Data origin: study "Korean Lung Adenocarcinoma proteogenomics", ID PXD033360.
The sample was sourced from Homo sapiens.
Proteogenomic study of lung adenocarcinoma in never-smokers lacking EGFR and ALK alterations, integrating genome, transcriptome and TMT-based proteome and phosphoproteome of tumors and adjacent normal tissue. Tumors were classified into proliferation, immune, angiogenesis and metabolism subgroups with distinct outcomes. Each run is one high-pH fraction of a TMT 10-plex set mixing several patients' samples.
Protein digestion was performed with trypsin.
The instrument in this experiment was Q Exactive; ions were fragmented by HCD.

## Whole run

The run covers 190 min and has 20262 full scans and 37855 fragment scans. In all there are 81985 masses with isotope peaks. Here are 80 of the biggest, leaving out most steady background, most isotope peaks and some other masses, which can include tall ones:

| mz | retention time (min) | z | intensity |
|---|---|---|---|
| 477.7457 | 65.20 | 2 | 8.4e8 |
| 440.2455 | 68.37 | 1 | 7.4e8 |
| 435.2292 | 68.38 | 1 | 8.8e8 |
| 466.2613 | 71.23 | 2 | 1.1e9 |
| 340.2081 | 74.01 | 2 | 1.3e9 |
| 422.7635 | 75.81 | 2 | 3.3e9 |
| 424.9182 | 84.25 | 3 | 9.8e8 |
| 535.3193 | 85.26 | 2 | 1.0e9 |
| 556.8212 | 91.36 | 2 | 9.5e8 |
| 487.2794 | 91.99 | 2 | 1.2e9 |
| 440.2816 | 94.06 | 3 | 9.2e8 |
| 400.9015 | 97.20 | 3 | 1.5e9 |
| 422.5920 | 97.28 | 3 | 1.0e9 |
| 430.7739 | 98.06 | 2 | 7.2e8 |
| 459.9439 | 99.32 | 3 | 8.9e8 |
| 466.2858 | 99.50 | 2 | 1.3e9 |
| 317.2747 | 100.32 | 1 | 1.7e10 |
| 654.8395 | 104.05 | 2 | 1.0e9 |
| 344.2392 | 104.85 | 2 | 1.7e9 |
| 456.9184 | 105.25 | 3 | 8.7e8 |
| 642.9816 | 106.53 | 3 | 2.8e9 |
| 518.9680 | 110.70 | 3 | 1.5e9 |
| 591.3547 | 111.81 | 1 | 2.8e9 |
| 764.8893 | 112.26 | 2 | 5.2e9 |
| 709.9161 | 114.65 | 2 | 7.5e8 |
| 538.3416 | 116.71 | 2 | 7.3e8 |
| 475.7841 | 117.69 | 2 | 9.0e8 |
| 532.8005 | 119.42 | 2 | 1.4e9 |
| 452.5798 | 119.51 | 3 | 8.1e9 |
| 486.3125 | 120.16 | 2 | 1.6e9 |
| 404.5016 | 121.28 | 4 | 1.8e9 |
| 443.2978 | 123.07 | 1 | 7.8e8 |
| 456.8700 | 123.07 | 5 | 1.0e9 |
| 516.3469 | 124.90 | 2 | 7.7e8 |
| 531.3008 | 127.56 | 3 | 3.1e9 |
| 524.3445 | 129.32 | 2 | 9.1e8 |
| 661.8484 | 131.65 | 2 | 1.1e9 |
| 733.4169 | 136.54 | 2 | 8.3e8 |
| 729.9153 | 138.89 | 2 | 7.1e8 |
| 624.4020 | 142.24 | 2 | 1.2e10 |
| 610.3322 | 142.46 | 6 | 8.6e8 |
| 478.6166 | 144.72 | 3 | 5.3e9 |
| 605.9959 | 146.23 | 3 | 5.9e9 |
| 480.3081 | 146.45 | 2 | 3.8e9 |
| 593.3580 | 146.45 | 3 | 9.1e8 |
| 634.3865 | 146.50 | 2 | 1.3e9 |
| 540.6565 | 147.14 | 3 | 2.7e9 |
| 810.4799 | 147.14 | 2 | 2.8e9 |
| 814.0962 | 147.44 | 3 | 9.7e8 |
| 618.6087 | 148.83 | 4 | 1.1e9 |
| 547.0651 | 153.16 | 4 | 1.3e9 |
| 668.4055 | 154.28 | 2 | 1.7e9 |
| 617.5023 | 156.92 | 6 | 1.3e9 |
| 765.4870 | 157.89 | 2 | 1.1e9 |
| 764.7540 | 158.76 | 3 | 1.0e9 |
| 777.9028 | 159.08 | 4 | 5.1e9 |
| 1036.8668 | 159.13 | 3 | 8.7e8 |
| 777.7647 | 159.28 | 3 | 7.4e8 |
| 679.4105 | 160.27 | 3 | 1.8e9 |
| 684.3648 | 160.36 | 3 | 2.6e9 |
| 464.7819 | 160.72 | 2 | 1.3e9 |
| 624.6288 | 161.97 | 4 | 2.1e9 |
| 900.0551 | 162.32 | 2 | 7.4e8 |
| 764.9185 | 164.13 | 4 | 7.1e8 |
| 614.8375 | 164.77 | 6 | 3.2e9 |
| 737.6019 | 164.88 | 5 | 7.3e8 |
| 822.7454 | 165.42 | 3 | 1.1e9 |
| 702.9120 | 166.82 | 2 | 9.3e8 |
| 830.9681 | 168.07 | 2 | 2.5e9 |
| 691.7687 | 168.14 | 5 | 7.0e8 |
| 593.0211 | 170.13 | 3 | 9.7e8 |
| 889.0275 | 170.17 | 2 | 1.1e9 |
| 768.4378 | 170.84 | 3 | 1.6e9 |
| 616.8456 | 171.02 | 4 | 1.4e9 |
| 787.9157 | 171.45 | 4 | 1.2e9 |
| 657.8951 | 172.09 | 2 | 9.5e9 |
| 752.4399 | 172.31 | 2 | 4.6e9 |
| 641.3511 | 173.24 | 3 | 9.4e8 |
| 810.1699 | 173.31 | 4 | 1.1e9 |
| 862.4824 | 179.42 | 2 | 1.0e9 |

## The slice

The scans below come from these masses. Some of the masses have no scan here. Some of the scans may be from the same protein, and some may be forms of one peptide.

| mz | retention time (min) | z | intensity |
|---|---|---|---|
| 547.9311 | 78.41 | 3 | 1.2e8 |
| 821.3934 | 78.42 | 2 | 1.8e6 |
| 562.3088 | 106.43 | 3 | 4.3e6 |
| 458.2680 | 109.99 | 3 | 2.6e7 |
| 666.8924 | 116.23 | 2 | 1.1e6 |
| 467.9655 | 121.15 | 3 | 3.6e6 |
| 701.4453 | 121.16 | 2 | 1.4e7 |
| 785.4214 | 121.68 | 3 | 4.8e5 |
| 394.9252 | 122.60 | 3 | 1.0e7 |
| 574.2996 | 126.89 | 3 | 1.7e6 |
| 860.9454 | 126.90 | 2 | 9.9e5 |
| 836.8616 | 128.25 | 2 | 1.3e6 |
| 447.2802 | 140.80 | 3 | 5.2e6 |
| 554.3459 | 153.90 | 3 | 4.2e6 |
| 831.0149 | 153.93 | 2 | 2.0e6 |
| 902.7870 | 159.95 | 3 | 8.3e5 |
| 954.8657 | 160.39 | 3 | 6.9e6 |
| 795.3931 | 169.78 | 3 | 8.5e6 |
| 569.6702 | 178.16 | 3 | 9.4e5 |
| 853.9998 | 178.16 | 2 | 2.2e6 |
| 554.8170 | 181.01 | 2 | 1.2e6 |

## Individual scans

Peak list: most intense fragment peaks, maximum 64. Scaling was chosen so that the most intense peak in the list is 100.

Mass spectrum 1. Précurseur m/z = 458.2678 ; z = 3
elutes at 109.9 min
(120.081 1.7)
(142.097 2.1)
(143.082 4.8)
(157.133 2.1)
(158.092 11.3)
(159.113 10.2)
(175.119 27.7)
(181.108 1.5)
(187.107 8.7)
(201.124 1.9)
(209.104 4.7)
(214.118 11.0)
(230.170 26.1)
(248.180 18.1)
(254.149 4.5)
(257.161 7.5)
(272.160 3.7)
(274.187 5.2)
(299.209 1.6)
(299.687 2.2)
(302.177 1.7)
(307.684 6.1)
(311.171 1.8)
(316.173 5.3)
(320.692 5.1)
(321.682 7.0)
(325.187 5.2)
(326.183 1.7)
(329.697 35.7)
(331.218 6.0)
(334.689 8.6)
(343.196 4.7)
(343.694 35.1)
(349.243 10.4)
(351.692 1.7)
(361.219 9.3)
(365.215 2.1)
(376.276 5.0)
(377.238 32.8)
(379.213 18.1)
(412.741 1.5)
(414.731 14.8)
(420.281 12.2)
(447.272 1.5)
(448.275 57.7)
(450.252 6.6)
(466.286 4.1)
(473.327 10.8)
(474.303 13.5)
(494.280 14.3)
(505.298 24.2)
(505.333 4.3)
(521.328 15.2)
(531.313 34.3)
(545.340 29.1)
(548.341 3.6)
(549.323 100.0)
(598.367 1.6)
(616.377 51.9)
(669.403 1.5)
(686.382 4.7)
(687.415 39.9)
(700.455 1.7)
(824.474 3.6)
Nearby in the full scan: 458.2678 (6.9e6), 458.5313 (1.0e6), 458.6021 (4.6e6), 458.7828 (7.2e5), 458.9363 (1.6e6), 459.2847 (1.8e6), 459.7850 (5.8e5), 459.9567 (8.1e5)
Matches:
  [+229.1629]-FATHAAALSVR - very high, 99%
Identified fragments:
* 120.081 = imm F
* 143.082 = internal AA
* 158.092 = y(1)-NH3
* 159.113 = internal SV-CO
* 175.119 = y(1)
* 181.108 = internal HA-CO
* 187.107 = internal SV
* 201.124 = internal LS
* 209.104 = internal HA
* 214.118 = internal AAA
* 230.170 = intact tag
* 254.149 = internal ALS-H2O
* 257.161 = y(2)-NH3
* 272.160 = internal ALS
* 274.187 = y(2)
* 299.687 = y(6)-H2O^2+
* 334.689 = b(4)-H2O^2+
* 343.196 = internal AALS
* 343.694 = b(4)^2+
* 349.243 = a(1)
* 361.219 = y(3)
* 377.238 = b(1)
* 379.213 = b(5)^2+
* 412.741 = y(8)^2+
* 414.731 = b(6)^2+
* 420.281 = a(2)
* 448.275 = b(2)
* 450.252 = b(7)^2+
* 474.303 = y(4)
* 521.328 = a(3)
* 531.313 = b(3)-H2O
* 545.340 = y(5)
* 549.323 = b(3)
* 598.367 = y(6)-H2O
* 616.377 = y(6)
* 669.403 = y(7)-H2O
* 686.382 = b(4)
* 687.415 = y(7)
* 824.474 = y(8)

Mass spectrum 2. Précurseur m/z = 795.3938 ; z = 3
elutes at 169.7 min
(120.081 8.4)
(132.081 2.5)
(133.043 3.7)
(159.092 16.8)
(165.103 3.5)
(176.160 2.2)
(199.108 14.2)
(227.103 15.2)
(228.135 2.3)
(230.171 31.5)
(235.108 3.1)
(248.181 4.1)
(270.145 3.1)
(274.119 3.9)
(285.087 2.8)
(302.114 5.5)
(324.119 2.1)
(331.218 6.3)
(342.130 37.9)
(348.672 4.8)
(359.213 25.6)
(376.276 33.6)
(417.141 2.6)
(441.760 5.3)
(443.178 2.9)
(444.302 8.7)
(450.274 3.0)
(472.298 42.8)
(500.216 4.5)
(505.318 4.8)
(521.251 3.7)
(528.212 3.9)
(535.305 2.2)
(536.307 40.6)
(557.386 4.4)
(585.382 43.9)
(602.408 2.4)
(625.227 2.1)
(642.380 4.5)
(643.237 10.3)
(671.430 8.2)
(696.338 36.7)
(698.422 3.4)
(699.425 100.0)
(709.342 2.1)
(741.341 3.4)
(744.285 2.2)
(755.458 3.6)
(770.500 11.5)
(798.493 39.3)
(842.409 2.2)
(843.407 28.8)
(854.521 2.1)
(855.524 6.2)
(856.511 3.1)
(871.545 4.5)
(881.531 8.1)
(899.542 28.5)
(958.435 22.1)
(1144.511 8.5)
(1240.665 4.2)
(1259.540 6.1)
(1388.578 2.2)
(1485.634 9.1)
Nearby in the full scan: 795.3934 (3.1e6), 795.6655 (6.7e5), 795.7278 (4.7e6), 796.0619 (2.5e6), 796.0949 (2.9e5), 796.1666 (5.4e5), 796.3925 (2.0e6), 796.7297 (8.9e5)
Matches:
  [+229.1629]-ELLNVTPEDWDFC[+57.0215]C[+57.0215]K[+229.1629] - very high, 99%
Identified fragments:
* 120.081 = imm F
* 133.043 = imm C(cam)
* 159.092 = imm W
* 199.108 = internal TP
* 227.103 = internal PE
* 228.135 = internal LN
* 230.171 = intact tag
* 274.119 = internal DW-CO
* 302.114 = internal DW
* 324.119 = internal PED-H2O
* 331.218 = a(1)
* 342.130 = internal PED
* 348.672 = y(3)^2+
* 359.213 = b(1)
* 376.276 = y(1)
* 417.141 = internal DWD
* 443.178 = internal TPED
* 444.302 = a(2)
* 472.298 = b(2)
* 528.212 = internal PEDW
* 536.307 = y(2)
* 557.386 = a(3)
* 585.382 = b(3)
* 643.237 = internal PEDWD
* 671.430 = a(4)
* 696.338 = y(3)
* 699.425 = b(4)
* 770.500 = a(5)
* 798.493 = b(5)
* 843.407 = y(4)
* 871.545 = a(6)
* 881.531 = b(6)-H2O
* 899.542 = b(6)
* 958.435 = y(5)
* 1144.511 = y(6)
* 1240.665 = b(9)
* 1259.540 = y(7)
* 1388.578 = y(8)
* 1485.634 = y(9)

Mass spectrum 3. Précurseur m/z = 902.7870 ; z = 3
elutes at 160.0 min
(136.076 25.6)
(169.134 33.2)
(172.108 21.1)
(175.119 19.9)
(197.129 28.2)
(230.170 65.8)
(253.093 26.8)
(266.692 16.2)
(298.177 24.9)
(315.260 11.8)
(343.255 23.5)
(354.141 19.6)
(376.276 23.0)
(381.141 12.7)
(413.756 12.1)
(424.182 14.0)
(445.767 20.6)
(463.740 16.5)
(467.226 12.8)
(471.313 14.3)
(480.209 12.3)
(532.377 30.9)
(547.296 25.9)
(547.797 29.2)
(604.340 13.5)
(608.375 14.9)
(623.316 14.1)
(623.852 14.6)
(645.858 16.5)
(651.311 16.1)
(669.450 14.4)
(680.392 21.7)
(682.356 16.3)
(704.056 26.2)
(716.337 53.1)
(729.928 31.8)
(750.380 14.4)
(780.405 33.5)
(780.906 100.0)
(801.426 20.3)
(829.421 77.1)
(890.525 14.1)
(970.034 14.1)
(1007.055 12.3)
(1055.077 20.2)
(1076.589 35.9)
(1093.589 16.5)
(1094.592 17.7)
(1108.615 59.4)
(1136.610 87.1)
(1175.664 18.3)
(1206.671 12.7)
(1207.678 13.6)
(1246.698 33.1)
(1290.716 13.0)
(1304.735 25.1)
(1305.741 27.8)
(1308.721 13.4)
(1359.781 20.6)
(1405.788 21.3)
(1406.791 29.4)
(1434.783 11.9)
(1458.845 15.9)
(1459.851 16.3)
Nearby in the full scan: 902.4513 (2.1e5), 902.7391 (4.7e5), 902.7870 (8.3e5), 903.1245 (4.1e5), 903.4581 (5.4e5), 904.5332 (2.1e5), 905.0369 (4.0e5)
Matches:
  [+229.1629]-IVGIGYNGMPNGC[+57.0215]SDDVLPWRR selected as M+1 - low, 50%
Identified fragments:
* 136.076 = imm Y
* 175.119 = y(1)
* 230.170 = intact tag
* 315.260 = a(1)
* 343.255 = b(1)
* 413.756 = y(6)^2+
* 669.450 = b(5)

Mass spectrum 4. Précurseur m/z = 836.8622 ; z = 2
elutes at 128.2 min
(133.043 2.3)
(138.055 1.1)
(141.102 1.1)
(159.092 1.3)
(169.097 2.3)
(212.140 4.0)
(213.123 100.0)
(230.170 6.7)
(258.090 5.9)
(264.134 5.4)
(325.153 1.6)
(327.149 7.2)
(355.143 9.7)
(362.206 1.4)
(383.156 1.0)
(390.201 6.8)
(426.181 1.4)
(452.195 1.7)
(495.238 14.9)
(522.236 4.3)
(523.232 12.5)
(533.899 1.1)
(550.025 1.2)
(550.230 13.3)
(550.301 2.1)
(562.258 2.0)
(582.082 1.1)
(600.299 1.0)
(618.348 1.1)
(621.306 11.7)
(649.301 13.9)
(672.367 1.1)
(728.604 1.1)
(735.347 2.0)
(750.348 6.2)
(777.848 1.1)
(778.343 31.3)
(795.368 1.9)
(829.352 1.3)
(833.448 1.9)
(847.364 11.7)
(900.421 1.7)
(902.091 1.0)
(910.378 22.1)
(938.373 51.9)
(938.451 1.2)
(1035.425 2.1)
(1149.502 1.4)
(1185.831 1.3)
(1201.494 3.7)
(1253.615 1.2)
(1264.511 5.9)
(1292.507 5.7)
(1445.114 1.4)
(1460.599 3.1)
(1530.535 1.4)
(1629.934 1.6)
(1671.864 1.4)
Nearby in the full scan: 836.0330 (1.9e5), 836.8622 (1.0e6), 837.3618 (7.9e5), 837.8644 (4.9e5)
Matches:
  [+229.1629]-C[+57.0215]C[+57.0215]VEC[+57.0215]PPC[+57.0215]PAPP - very high, 99%
Identified fragments:
* 133.043 = imm C(cam)
* 141.102 = internal PA-CO
* 169.097 = internal PA
* 213.123 = y(2)
* 230.170 = intact tag
* 258.090 = internal C[+57.0215]P
* 355.143 = internal C[+57.0215]PP
* 362.206 = a(1)
* 390.201 = b(1)
* 426.181 = internal PC[+57.0215]PA
* 452.195 = internal PPC[+57.0215]P
* 522.236 = a(2)
* 523.232 = internal PPC[+57.0215]PA
* 550.230 = b(2)
* 621.306 = a(3)
* 649.301 = b(3)
* 735.347 = y(7)
* 750.348 = a(4)
* 778.343 = b(4)
* 910.378 = a(5)
* 938.373 = b(5)
* 1035.425 = b(6)
* 1264.511 = a(8)
* 1292.507 = b(8)
* 1460.599 = b(10)

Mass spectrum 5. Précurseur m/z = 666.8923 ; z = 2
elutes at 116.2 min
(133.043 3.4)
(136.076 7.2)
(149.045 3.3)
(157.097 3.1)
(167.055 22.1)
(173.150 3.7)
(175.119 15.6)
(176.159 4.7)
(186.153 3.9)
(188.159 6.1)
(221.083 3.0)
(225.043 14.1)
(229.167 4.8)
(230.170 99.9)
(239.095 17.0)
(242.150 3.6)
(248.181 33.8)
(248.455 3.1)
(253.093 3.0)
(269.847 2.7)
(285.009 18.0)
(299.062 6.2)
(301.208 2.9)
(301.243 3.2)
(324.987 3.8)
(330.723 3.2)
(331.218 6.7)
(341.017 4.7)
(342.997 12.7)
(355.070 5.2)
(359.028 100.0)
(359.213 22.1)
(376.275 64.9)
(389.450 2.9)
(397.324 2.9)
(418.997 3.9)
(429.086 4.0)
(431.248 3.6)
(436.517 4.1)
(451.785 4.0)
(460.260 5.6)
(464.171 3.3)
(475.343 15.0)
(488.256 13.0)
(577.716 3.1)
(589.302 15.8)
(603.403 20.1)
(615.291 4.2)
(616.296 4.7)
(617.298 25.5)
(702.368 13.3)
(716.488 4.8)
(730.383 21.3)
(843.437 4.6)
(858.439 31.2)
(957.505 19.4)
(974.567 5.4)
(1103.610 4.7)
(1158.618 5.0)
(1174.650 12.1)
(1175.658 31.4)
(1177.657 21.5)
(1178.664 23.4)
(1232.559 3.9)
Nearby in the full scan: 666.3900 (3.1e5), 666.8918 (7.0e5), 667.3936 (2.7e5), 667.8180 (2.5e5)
Matches:
  [+229.1629]-EEELQVK[+229.1629] - very high, 99%
Identified fragments:
* 230.170 = intact tag
* 331.218 = a(1)
* 359.213 = b(1)
* 376.275 = y(1)
* 460.260 = a(2)
* 475.343 = y(2)
* 488.256 = b(2)
* 589.302 = a(3)
* 603.403 = y(3)
* 617.298 = b(3)
* 716.488 = y(4)
* 730.383 = b(4)
* 858.439 = b(5)
* 957.505 = b(6)
* 974.567 = y(6)

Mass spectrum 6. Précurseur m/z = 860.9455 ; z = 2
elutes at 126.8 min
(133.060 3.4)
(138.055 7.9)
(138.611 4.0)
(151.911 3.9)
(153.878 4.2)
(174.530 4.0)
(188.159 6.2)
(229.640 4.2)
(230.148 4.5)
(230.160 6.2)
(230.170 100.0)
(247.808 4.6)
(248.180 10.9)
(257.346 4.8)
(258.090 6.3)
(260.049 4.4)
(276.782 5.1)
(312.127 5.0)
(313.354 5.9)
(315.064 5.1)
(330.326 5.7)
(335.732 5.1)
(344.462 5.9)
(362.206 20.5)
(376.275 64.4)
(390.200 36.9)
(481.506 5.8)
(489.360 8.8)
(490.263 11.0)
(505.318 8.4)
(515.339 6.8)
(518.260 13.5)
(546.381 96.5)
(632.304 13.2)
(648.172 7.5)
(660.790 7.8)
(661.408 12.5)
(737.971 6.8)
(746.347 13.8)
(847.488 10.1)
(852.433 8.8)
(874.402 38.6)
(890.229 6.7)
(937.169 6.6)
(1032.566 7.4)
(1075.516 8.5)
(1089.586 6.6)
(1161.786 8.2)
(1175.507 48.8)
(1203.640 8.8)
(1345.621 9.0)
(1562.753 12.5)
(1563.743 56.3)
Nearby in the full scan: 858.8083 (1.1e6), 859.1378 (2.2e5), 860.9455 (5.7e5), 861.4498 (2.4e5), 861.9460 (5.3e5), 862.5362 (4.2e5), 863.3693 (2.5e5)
Matches:
  [+229.1629]-C[+57.0215]QNGGQWDGLK[+229.1629] - very high, 99%
Identified fragments:
* 230.170 = intact tag
* 362.206 = a(1)
* 376.275 = y(1)
* 390.200 = b(1)
* 489.360 = y(2)
* 490.263 = a(2)
* 518.260 = b(2)
* 546.381 = y(3)
* 632.304 = b(3)
* 661.408 = y(4)
* 746.347 = b(5)
* 847.488 = y(5)
* 852.433 = precursor-NH3^2+
* 874.402 = b(6)
* 1032.566 = y(7)
* 1089.586 = y(8)
* 1175.507 = b(8)
* 1203.640 = y(9)
* 1345.621 = b(10)

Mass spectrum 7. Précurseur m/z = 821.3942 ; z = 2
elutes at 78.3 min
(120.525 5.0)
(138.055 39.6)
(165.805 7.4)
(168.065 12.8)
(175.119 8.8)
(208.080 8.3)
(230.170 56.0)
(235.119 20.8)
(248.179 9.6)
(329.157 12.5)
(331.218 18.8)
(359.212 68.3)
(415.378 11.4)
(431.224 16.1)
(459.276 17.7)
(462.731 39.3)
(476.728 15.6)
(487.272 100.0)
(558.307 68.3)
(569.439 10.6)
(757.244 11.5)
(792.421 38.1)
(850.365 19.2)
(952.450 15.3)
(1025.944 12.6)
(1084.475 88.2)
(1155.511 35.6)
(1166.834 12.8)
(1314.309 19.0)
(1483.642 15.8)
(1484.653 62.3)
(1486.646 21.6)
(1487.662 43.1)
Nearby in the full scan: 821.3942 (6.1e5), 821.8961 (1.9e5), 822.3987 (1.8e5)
Matches:
  [+229.1629]-EQAPHC[+57.0215]IC[+57.0215]ANGR - very high, 99%
Identified fragments:
* 175.119 = y(1)
* 230.170 = intact tag
* 235.119 = internal PH
* 329.157 = y(3)-NH3
* 331.218 = a(1)
* 359.212 = b(1)
* 459.276 = a(2)
* 476.728 = b(6)^2+
* 487.272 = b(2)
* 558.307 = b(3)
* 792.421 = b(5)
* 850.365 = y(7)
* 952.450 = b(6)
* 1084.475 = y(9)
* 1155.511 = y(10)

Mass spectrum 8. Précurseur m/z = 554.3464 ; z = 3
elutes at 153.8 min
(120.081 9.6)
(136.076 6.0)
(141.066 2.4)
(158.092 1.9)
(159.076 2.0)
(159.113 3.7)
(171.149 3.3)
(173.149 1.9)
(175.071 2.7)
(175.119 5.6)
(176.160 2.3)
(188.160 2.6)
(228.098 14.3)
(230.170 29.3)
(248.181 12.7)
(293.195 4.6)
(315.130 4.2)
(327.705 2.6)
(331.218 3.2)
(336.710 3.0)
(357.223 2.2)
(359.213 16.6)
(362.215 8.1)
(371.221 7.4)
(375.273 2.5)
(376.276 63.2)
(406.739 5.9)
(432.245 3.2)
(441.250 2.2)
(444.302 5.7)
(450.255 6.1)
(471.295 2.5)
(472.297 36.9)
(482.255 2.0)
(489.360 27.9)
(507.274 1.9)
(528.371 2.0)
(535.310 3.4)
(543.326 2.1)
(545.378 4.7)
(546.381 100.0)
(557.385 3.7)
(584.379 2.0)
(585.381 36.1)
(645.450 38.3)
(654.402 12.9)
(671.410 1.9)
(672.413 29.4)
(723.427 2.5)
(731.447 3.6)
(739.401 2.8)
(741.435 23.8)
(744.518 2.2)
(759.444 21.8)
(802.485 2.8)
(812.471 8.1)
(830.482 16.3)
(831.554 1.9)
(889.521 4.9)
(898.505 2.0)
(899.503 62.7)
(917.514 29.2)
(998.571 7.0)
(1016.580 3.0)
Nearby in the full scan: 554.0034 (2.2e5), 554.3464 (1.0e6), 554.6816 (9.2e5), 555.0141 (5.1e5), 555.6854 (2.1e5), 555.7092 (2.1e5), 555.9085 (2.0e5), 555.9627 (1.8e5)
Matches:
  [+229.1629]-EIISSASVVGLK[+229.1629] - very high, 99%
Identified fragments:
* 141.066 = internal SA-H2O
* 159.076 = internal SA
* 175.071 = internal SS
* 230.170 = intact tag
* 331.218 = a(1)
* 359.213 = b(1)
* 376.276 = y(1)
* 444.302 = a(2)
* 472.297 = b(2)
* 489.360 = y(2)
* 528.371 = y(3)-H2O
* 546.381 = y(3)
* 557.385 = a(3)
* 585.381 = b(3)
* 645.450 = y(4)
* 654.402 = b(4)-H2O
* 672.413 = b(4)
* 731.447 = a(5)
* 741.435 = b(5)-H2O
* 744.518 = y(5)
* 759.444 = b(5)
* 802.485 = a(6)
* 812.471 = b(6)-H2O
* 830.482 = b(6)
* 831.554 = y(6)
* 889.521 = a(7)
* 899.503 = b(7)-H2O
* 917.514 = b(7)
* 998.571 = b(8)-H2O
* 1016.580 = b(8)

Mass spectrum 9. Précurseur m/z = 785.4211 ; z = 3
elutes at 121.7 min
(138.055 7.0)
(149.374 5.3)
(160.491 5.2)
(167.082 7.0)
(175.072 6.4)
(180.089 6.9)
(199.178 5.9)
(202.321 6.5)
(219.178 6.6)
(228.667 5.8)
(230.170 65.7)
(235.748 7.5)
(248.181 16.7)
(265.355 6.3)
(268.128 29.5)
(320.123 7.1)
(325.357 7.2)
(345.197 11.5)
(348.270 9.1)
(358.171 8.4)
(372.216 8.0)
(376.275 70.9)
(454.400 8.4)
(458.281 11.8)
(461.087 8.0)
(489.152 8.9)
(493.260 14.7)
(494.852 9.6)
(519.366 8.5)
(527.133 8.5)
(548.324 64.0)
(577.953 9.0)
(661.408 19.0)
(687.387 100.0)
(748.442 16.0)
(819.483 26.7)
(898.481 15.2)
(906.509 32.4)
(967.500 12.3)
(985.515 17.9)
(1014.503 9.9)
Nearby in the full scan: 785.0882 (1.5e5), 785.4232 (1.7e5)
Matches: no peptide assigned

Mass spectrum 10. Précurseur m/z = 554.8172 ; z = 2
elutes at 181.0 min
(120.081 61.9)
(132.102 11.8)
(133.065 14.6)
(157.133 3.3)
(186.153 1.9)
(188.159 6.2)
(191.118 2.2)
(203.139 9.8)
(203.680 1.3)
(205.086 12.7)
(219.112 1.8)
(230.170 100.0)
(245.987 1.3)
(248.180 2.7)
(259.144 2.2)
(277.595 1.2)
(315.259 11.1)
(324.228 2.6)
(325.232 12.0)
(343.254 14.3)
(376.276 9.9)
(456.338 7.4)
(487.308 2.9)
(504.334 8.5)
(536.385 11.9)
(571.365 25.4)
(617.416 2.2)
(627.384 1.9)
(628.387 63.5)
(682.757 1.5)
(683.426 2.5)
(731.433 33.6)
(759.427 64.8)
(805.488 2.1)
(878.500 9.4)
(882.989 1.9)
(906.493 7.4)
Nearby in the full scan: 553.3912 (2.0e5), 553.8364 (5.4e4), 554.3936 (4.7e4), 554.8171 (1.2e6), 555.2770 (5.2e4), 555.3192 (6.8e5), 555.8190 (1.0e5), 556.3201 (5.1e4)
Matches:
  [+229.1629]-ILDGMFAI - very high, 99%
Identified fragments:
* 120.081 = imm F
* 132.102 = y(1)
* 191.118 = internal FA-CO
* 203.139 = y(2)
* 219.112 = internal FA
* 230.170 = intact tag
* 315.259 = a(1)
* 343.254 = b(1)
* 456.338 = b(2)
* 571.365 = b(3)
* 628.387 = b(4)
* 731.433 = a(5)
* 759.427 = b(5)
* 878.500 = a(6)
* 906.493 = b(6)

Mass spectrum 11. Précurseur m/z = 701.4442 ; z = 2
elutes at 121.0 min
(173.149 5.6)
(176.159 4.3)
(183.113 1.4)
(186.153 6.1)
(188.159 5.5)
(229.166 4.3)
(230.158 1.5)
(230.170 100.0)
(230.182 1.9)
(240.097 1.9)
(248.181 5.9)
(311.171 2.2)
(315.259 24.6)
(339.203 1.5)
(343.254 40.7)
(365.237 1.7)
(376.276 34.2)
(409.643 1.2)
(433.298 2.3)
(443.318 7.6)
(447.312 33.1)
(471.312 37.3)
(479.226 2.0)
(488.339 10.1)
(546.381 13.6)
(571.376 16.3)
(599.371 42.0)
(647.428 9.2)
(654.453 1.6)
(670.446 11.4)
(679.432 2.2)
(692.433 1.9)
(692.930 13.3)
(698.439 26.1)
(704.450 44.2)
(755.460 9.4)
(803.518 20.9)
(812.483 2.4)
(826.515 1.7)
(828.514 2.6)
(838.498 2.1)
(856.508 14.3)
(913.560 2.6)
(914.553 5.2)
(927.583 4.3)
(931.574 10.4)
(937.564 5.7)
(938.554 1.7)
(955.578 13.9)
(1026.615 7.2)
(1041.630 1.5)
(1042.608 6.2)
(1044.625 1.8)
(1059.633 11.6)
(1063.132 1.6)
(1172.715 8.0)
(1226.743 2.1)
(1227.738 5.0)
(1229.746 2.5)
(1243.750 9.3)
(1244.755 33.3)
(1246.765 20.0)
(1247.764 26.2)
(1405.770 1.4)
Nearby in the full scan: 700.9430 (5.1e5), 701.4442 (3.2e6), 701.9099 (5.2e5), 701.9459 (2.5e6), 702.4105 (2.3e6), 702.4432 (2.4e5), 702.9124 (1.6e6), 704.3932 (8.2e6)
Matches:
  [+229.1629]-LQQVGTVAK[+229.1629] - very high, 99%
Identified fragments:
* 230.170 = intact tag
* 315.259 = a(1)
* 343.254 = b(1)
* 376.276 = y(1)
* 443.318 = a(2)
* 447.312 = y(2)
* 471.312 = b(2)
* 546.381 = y(3)
* 571.376 = a(3)
* 599.371 = b(3)
* 647.428 = y(4)
* 670.446 = a(4)
* 692.433 = precursor-H2O^2+
* 692.930 = precursor-NH3^2+
* 698.439 = b(4)
* 704.450 = y(5)
* 755.460 = b(5)
* 803.518 = y(6)
* 828.514 = a(6)
* 838.498 = b(6)-H2O
* 856.508 = b(6)
* 913.560 = y(7)-H2O
* 914.553 = y(7)-NH3
* 927.583 = a(7)
* 931.574 = y(7)
* 937.564 = b(7)-H2O
* 938.554 = b(7)-NH3
* 955.578 = b(7)
* 1026.615 = b(8)
* 1041.630 = y(8)-H2O
* 1042.608 = y(8)-NH3
* 1059.633 = y(8)

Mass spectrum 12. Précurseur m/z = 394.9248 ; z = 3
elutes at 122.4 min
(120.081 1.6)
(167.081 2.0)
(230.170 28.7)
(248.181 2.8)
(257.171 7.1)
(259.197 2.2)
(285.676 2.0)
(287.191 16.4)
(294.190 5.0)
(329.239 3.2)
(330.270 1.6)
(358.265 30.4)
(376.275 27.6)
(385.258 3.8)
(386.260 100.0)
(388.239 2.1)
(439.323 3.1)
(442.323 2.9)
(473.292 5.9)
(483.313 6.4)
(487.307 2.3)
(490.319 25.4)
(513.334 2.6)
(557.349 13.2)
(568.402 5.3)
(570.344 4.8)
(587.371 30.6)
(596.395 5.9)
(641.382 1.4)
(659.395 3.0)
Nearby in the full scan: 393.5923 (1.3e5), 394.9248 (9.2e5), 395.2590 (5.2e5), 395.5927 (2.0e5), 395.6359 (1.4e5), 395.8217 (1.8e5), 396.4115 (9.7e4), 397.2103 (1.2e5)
Matches:
  [+229.1629]-GVPIPNK[+229.1629] - very high, 99%
Identified fragments:
* 230.170 = intact tag
* 259.197 = a(1)
* 285.676 = y(3)-NH3^2+
* 287.191 = b(1)
* 294.190 = y(3)^2+
* 358.265 = a(2)
* 376.275 = y(1)
* 386.260 = b(2)
* 473.292 = y(2)-NH3
* 483.313 = b(3)
* 490.319 = y(2)
* 568.402 = a(4)
* 570.344 = y(3)-NH3
* 587.371 = y(3)
* 596.395 = b(4)

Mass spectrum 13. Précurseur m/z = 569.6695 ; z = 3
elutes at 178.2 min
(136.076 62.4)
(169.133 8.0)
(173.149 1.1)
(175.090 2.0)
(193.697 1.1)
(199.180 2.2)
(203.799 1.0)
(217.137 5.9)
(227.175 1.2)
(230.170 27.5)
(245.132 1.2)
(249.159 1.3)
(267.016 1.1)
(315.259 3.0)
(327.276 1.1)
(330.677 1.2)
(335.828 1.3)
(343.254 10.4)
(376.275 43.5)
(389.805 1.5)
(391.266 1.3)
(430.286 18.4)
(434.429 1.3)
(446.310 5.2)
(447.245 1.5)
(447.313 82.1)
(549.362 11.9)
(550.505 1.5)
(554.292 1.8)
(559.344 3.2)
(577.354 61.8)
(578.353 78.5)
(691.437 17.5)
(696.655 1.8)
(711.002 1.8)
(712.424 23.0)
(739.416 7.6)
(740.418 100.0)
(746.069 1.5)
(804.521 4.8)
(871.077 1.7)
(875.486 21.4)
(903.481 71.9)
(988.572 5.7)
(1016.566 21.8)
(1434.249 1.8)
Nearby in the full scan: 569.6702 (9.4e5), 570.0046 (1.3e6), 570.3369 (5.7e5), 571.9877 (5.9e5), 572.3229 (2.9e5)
Matches:
  [+229.1629]-LSFYYLIMAK[+229.1629] - very high, 99%
Identified fragments:
* 136.076 = imm Y
* 199.180 = internal LI-CO
* 217.137 = internal IM-CO
* 227.175 = internal LI
* 230.170 = intact tag
* 245.132 = internal IM
* 315.259 = a(1)
* 343.254 = b(1)
* 376.275 = y(1)
* 430.286 = b(2)
* 447.313 = y(2)
* 549.362 = a(3)
* 559.344 = b(3)-H2O
* 577.354 = b(3)
* 578.353 = y(3)
* 691.437 = y(4)
* 712.424 = a(4)
* 740.418 = b(4)
* 804.521 = y(5)
* 875.486 = a(5)
* 903.481 = b(5)
* 988.572 = a(6)
* 1016.566 = b(6)

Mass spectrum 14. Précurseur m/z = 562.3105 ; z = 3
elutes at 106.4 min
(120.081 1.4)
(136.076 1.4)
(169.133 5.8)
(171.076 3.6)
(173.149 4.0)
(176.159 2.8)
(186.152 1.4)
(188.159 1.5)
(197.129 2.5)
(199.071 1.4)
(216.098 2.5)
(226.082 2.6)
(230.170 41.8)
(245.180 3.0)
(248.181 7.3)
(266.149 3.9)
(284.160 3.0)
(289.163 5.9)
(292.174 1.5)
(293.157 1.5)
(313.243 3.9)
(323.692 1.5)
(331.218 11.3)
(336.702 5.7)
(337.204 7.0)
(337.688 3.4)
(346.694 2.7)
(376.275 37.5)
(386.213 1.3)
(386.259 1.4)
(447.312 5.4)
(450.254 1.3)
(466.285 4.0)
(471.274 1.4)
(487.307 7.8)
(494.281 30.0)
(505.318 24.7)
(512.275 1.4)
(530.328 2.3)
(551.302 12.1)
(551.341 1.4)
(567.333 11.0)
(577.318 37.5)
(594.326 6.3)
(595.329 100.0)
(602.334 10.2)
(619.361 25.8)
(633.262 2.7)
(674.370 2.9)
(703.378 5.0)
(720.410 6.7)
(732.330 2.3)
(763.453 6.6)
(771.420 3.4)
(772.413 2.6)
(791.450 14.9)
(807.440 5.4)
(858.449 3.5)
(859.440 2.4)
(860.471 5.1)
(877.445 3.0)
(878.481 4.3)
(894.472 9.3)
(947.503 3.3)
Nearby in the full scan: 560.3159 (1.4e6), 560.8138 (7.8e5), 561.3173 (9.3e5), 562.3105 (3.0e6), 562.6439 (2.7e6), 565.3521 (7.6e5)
Matches:
  [+229.1629]-TYTPVSSTNEK[+229.1629] - very high, 99%
Identified fragments:
* 136.076 = imm Y
* 169.133 = internal PV-CO
* 197.129 = internal PV
* 216.098 = internal TN
* 230.170 = intact tag
* 266.149 = internal PVS-H2O
* 284.160 = internal PVS
* 331.218 = b(1)
* 376.275 = y(1)
* 466.285 = a(2)
* 487.307 = y(2)-H2O
* 494.281 = b(2)
* 505.318 = y(2)
* 567.333 = a(3)
* 577.318 = b(3)-H2O
* 595.329 = b(3)
* 602.334 = y(3)-NH3
* 619.361 = y(3)
* 674.370 = b(4)-H2O
* 703.378 = y(4)-NH3
* 720.410 = y(4)
* 763.453 = a(5)
* 791.450 = b(5)
* 807.440 = y(5)
* 860.471 = b(6)-H2O
* 877.445 = y(6)-NH3
* 878.481 = b(6)
* 894.472 = y(6)
* 947.503 = b(7)-H2O

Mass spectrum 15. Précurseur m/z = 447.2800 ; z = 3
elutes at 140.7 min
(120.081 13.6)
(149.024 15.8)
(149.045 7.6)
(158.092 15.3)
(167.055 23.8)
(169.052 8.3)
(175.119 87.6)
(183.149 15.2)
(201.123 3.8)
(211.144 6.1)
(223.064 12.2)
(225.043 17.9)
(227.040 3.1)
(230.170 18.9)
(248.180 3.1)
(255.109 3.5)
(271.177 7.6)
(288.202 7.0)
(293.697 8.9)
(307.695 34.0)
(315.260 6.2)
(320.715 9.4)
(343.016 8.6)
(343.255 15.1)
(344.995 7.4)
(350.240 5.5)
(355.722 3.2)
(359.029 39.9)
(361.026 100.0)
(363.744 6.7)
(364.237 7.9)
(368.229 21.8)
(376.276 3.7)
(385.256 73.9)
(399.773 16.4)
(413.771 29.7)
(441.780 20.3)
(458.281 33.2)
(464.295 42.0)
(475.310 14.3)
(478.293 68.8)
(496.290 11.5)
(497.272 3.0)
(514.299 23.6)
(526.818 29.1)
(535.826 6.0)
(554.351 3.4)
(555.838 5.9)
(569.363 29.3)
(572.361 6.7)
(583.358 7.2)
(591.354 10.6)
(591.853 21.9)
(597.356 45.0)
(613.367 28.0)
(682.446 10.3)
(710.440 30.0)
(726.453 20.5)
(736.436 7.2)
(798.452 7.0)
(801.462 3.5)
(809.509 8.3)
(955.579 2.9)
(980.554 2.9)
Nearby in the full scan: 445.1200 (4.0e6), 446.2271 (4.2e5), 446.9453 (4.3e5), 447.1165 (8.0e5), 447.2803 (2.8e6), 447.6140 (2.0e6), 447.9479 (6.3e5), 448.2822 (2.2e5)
Matches:
  [+229.1629]-LDRLVEPLR - very high, 99%
Identified fragments:
* 158.092 = y(1)-NH3
* 175.119 = y(1)
* 183.149 = internal PL-CO
* 211.144 = internal PL
* 230.170 = intact tag
* 271.177 = y(2)-NH3
* 288.202 = y(2)
* 307.695 = b(3)^2+
* 315.260 = a(1)
* 343.255 = b(1)
* 355.722 = b(4)-NH3^2+
* 364.237 = b(4)^2+
* 368.229 = y(3)-NH3
* 385.256 = y(3)
* 413.771 = b(5)^2+
* 441.780 = y(7)^2+
* 458.281 = b(2)
* 478.293 = b(6)^2+
* 496.290 = y(4)-H2O
* 497.272 = y(4)-NH3
* 514.299 = y(4)
* 526.818 = b(7)^2+
* 583.358 = b(8)^2+
* 597.356 = b(3)-NH3
* 613.367 = y(5)
* 710.440 = b(4)-NH3
* 726.453 = y(6)
* 809.509 = b(5)-NH3
* 955.579 = b(6)
* 980.554 = y(8)-NH3

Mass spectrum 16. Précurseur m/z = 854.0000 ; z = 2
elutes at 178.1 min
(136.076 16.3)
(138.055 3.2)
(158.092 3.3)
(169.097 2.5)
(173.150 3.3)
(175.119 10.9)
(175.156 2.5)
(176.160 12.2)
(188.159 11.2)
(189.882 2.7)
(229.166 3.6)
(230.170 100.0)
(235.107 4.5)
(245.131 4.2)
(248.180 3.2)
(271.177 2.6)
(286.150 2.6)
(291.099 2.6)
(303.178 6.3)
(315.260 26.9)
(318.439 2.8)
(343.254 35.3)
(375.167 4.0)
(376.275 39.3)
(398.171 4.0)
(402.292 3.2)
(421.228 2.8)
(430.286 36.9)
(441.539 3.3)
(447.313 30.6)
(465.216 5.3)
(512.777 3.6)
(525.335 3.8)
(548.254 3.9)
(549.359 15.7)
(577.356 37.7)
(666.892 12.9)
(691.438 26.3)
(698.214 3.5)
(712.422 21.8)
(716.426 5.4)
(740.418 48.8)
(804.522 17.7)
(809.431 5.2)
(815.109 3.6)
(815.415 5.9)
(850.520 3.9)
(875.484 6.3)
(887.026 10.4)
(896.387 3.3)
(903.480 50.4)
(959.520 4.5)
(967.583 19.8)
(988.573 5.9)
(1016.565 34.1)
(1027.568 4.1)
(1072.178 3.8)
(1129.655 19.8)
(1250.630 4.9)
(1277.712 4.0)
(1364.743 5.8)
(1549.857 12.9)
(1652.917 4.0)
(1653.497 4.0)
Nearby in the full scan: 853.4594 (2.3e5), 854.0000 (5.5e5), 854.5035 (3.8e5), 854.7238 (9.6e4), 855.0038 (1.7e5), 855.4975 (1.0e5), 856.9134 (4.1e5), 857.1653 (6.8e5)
Same neutral mass as scan 13, at another charge and at about the same time. Shared peaks include that scan's b(3), b(4), b(5), b(6), y(1), y(2), y(4) and y(5).
Matches:
  [+229.1629]-LSFYYLIMAK[+229.1629] - very high, 99%
Identified fragments:
* 136.076 = imm Y
* 230.170 = intact tag
* 235.107 = internal SF
* 245.131 = internal IM
* 315.260 = a(1)
* 343.254 = b(1)
* 376.275 = y(1)
* 398.171 = internal SFY
* 402.292 = a(2)
* 430.286 = b(2)
* 447.313 = y(2)
* 549.359 = a(3)
* 577.356 = b(3)
* 691.438 = y(4)
* 712.422 = a(4)
* 740.418 = b(4)
* 804.522 = y(5)
* 875.484 = a(5)
* 903.480 = b(5)
* 967.583 = y(6)
* 988.573 = a(6)
* 1016.565 = b(6)
* 1129.655 = b(7)
* 1277.712 = y(8)
* 1364.743 = y(9)

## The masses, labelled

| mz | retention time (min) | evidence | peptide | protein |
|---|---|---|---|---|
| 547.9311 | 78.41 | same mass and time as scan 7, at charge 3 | [+229.1629]-EQAPHC[+57.0215]IC[+57.0215]ANGR | A2M |
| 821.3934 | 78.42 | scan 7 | [+229.1629]-EQAPHC[+57.0215]IC[+57.0215]ANGR | A2M |
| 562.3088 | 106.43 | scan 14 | [+229.1629]-TYTPVSSTNEK[+229.1629] | A2M |
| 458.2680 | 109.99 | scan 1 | [+229.1629]-FATHAAALSVR | SFPQ |
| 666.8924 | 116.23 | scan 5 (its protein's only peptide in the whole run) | [+229.1629]-EEELQVK[+229.1629] | BTN2A1 (rests on one peptide) |
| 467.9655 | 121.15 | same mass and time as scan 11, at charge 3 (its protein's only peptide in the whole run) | [+229.1629]-LQQVGTVAK[+229.1629] | MTARC2 (rests on one peptide) |
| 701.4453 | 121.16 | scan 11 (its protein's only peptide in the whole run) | [+229.1629]-LQQVGTVAK[+229.1629] | MTARC2 (rests on one peptide) |
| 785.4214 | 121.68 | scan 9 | unknown | - |
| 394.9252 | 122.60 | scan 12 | [+229.1629]-GVPIPNK[+229.1629] | A2M (or a close relative) |
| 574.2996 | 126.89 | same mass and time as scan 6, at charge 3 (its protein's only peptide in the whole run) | [+229.1629]-C[+57.0215]QNGGQWDGLK[+229.1629] | MUC3A (or a close relative) (rests on one peptide) |
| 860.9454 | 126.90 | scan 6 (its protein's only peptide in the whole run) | [+229.1629]-C[+57.0215]QNGGQWDGLK[+229.1629] | MUC3A (or a close relative) (rests on one peptide) |
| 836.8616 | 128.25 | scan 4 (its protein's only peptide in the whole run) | [+229.1629]-C[+57.0215]C[+57.0215]VEC[+57.0215]PPC[+57.0215]PAPP | IGHG2 (rests on one peptide) |
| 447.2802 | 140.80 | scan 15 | [+229.1629]-LDRLVEPLR | CAND1 |
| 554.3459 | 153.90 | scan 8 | [+229.1629]-EIISSASVVGLK[+229.1629] | CAND1 |
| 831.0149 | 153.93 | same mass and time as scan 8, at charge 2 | [+229.1629]-EIISSASVVGLK[+229.1629] | CAND1 |
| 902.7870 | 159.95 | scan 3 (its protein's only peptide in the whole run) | [+229.1629]-IVGIGYNGMPNGC[+57.0215]SDDVLPWRR selected as M+1 (uncertain) | DCTD, if the peptide is right (rests on one peptide) |
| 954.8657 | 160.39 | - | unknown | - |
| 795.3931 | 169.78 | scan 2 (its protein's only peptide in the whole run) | [+229.1629]-ELLNVTPEDWDFC[+57.0215]C[+57.0215]K[+229.1629] | NT5DC1 (rests on one peptide) |
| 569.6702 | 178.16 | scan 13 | [+229.1629]-LSFYYLIMAK[+229.1629] | A2M |
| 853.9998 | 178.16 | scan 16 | [+229.1629]-LSFYYLIMAK[+229.1629] | A2M |
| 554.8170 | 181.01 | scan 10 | [+229.1629]-ILDGMFAI | HARS1 |

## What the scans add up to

- Scans 7, 12, 13, 14 and 16: 4 peptides of Alpha-2-macroglobulin (A2M, P01023). These scans cover residues 376-382, 493-502, 654-664 and 842-853 of its 1474 residues. 1 of the peptides could also come from a close relative.
- Scans 8 and 15: 2 peptides of Cullin-associated NEDD8-dissociated protein 1 (CAND1, Q86VP6). These scans cover residues 915-926 and 1142-1150 of its 1230 residues.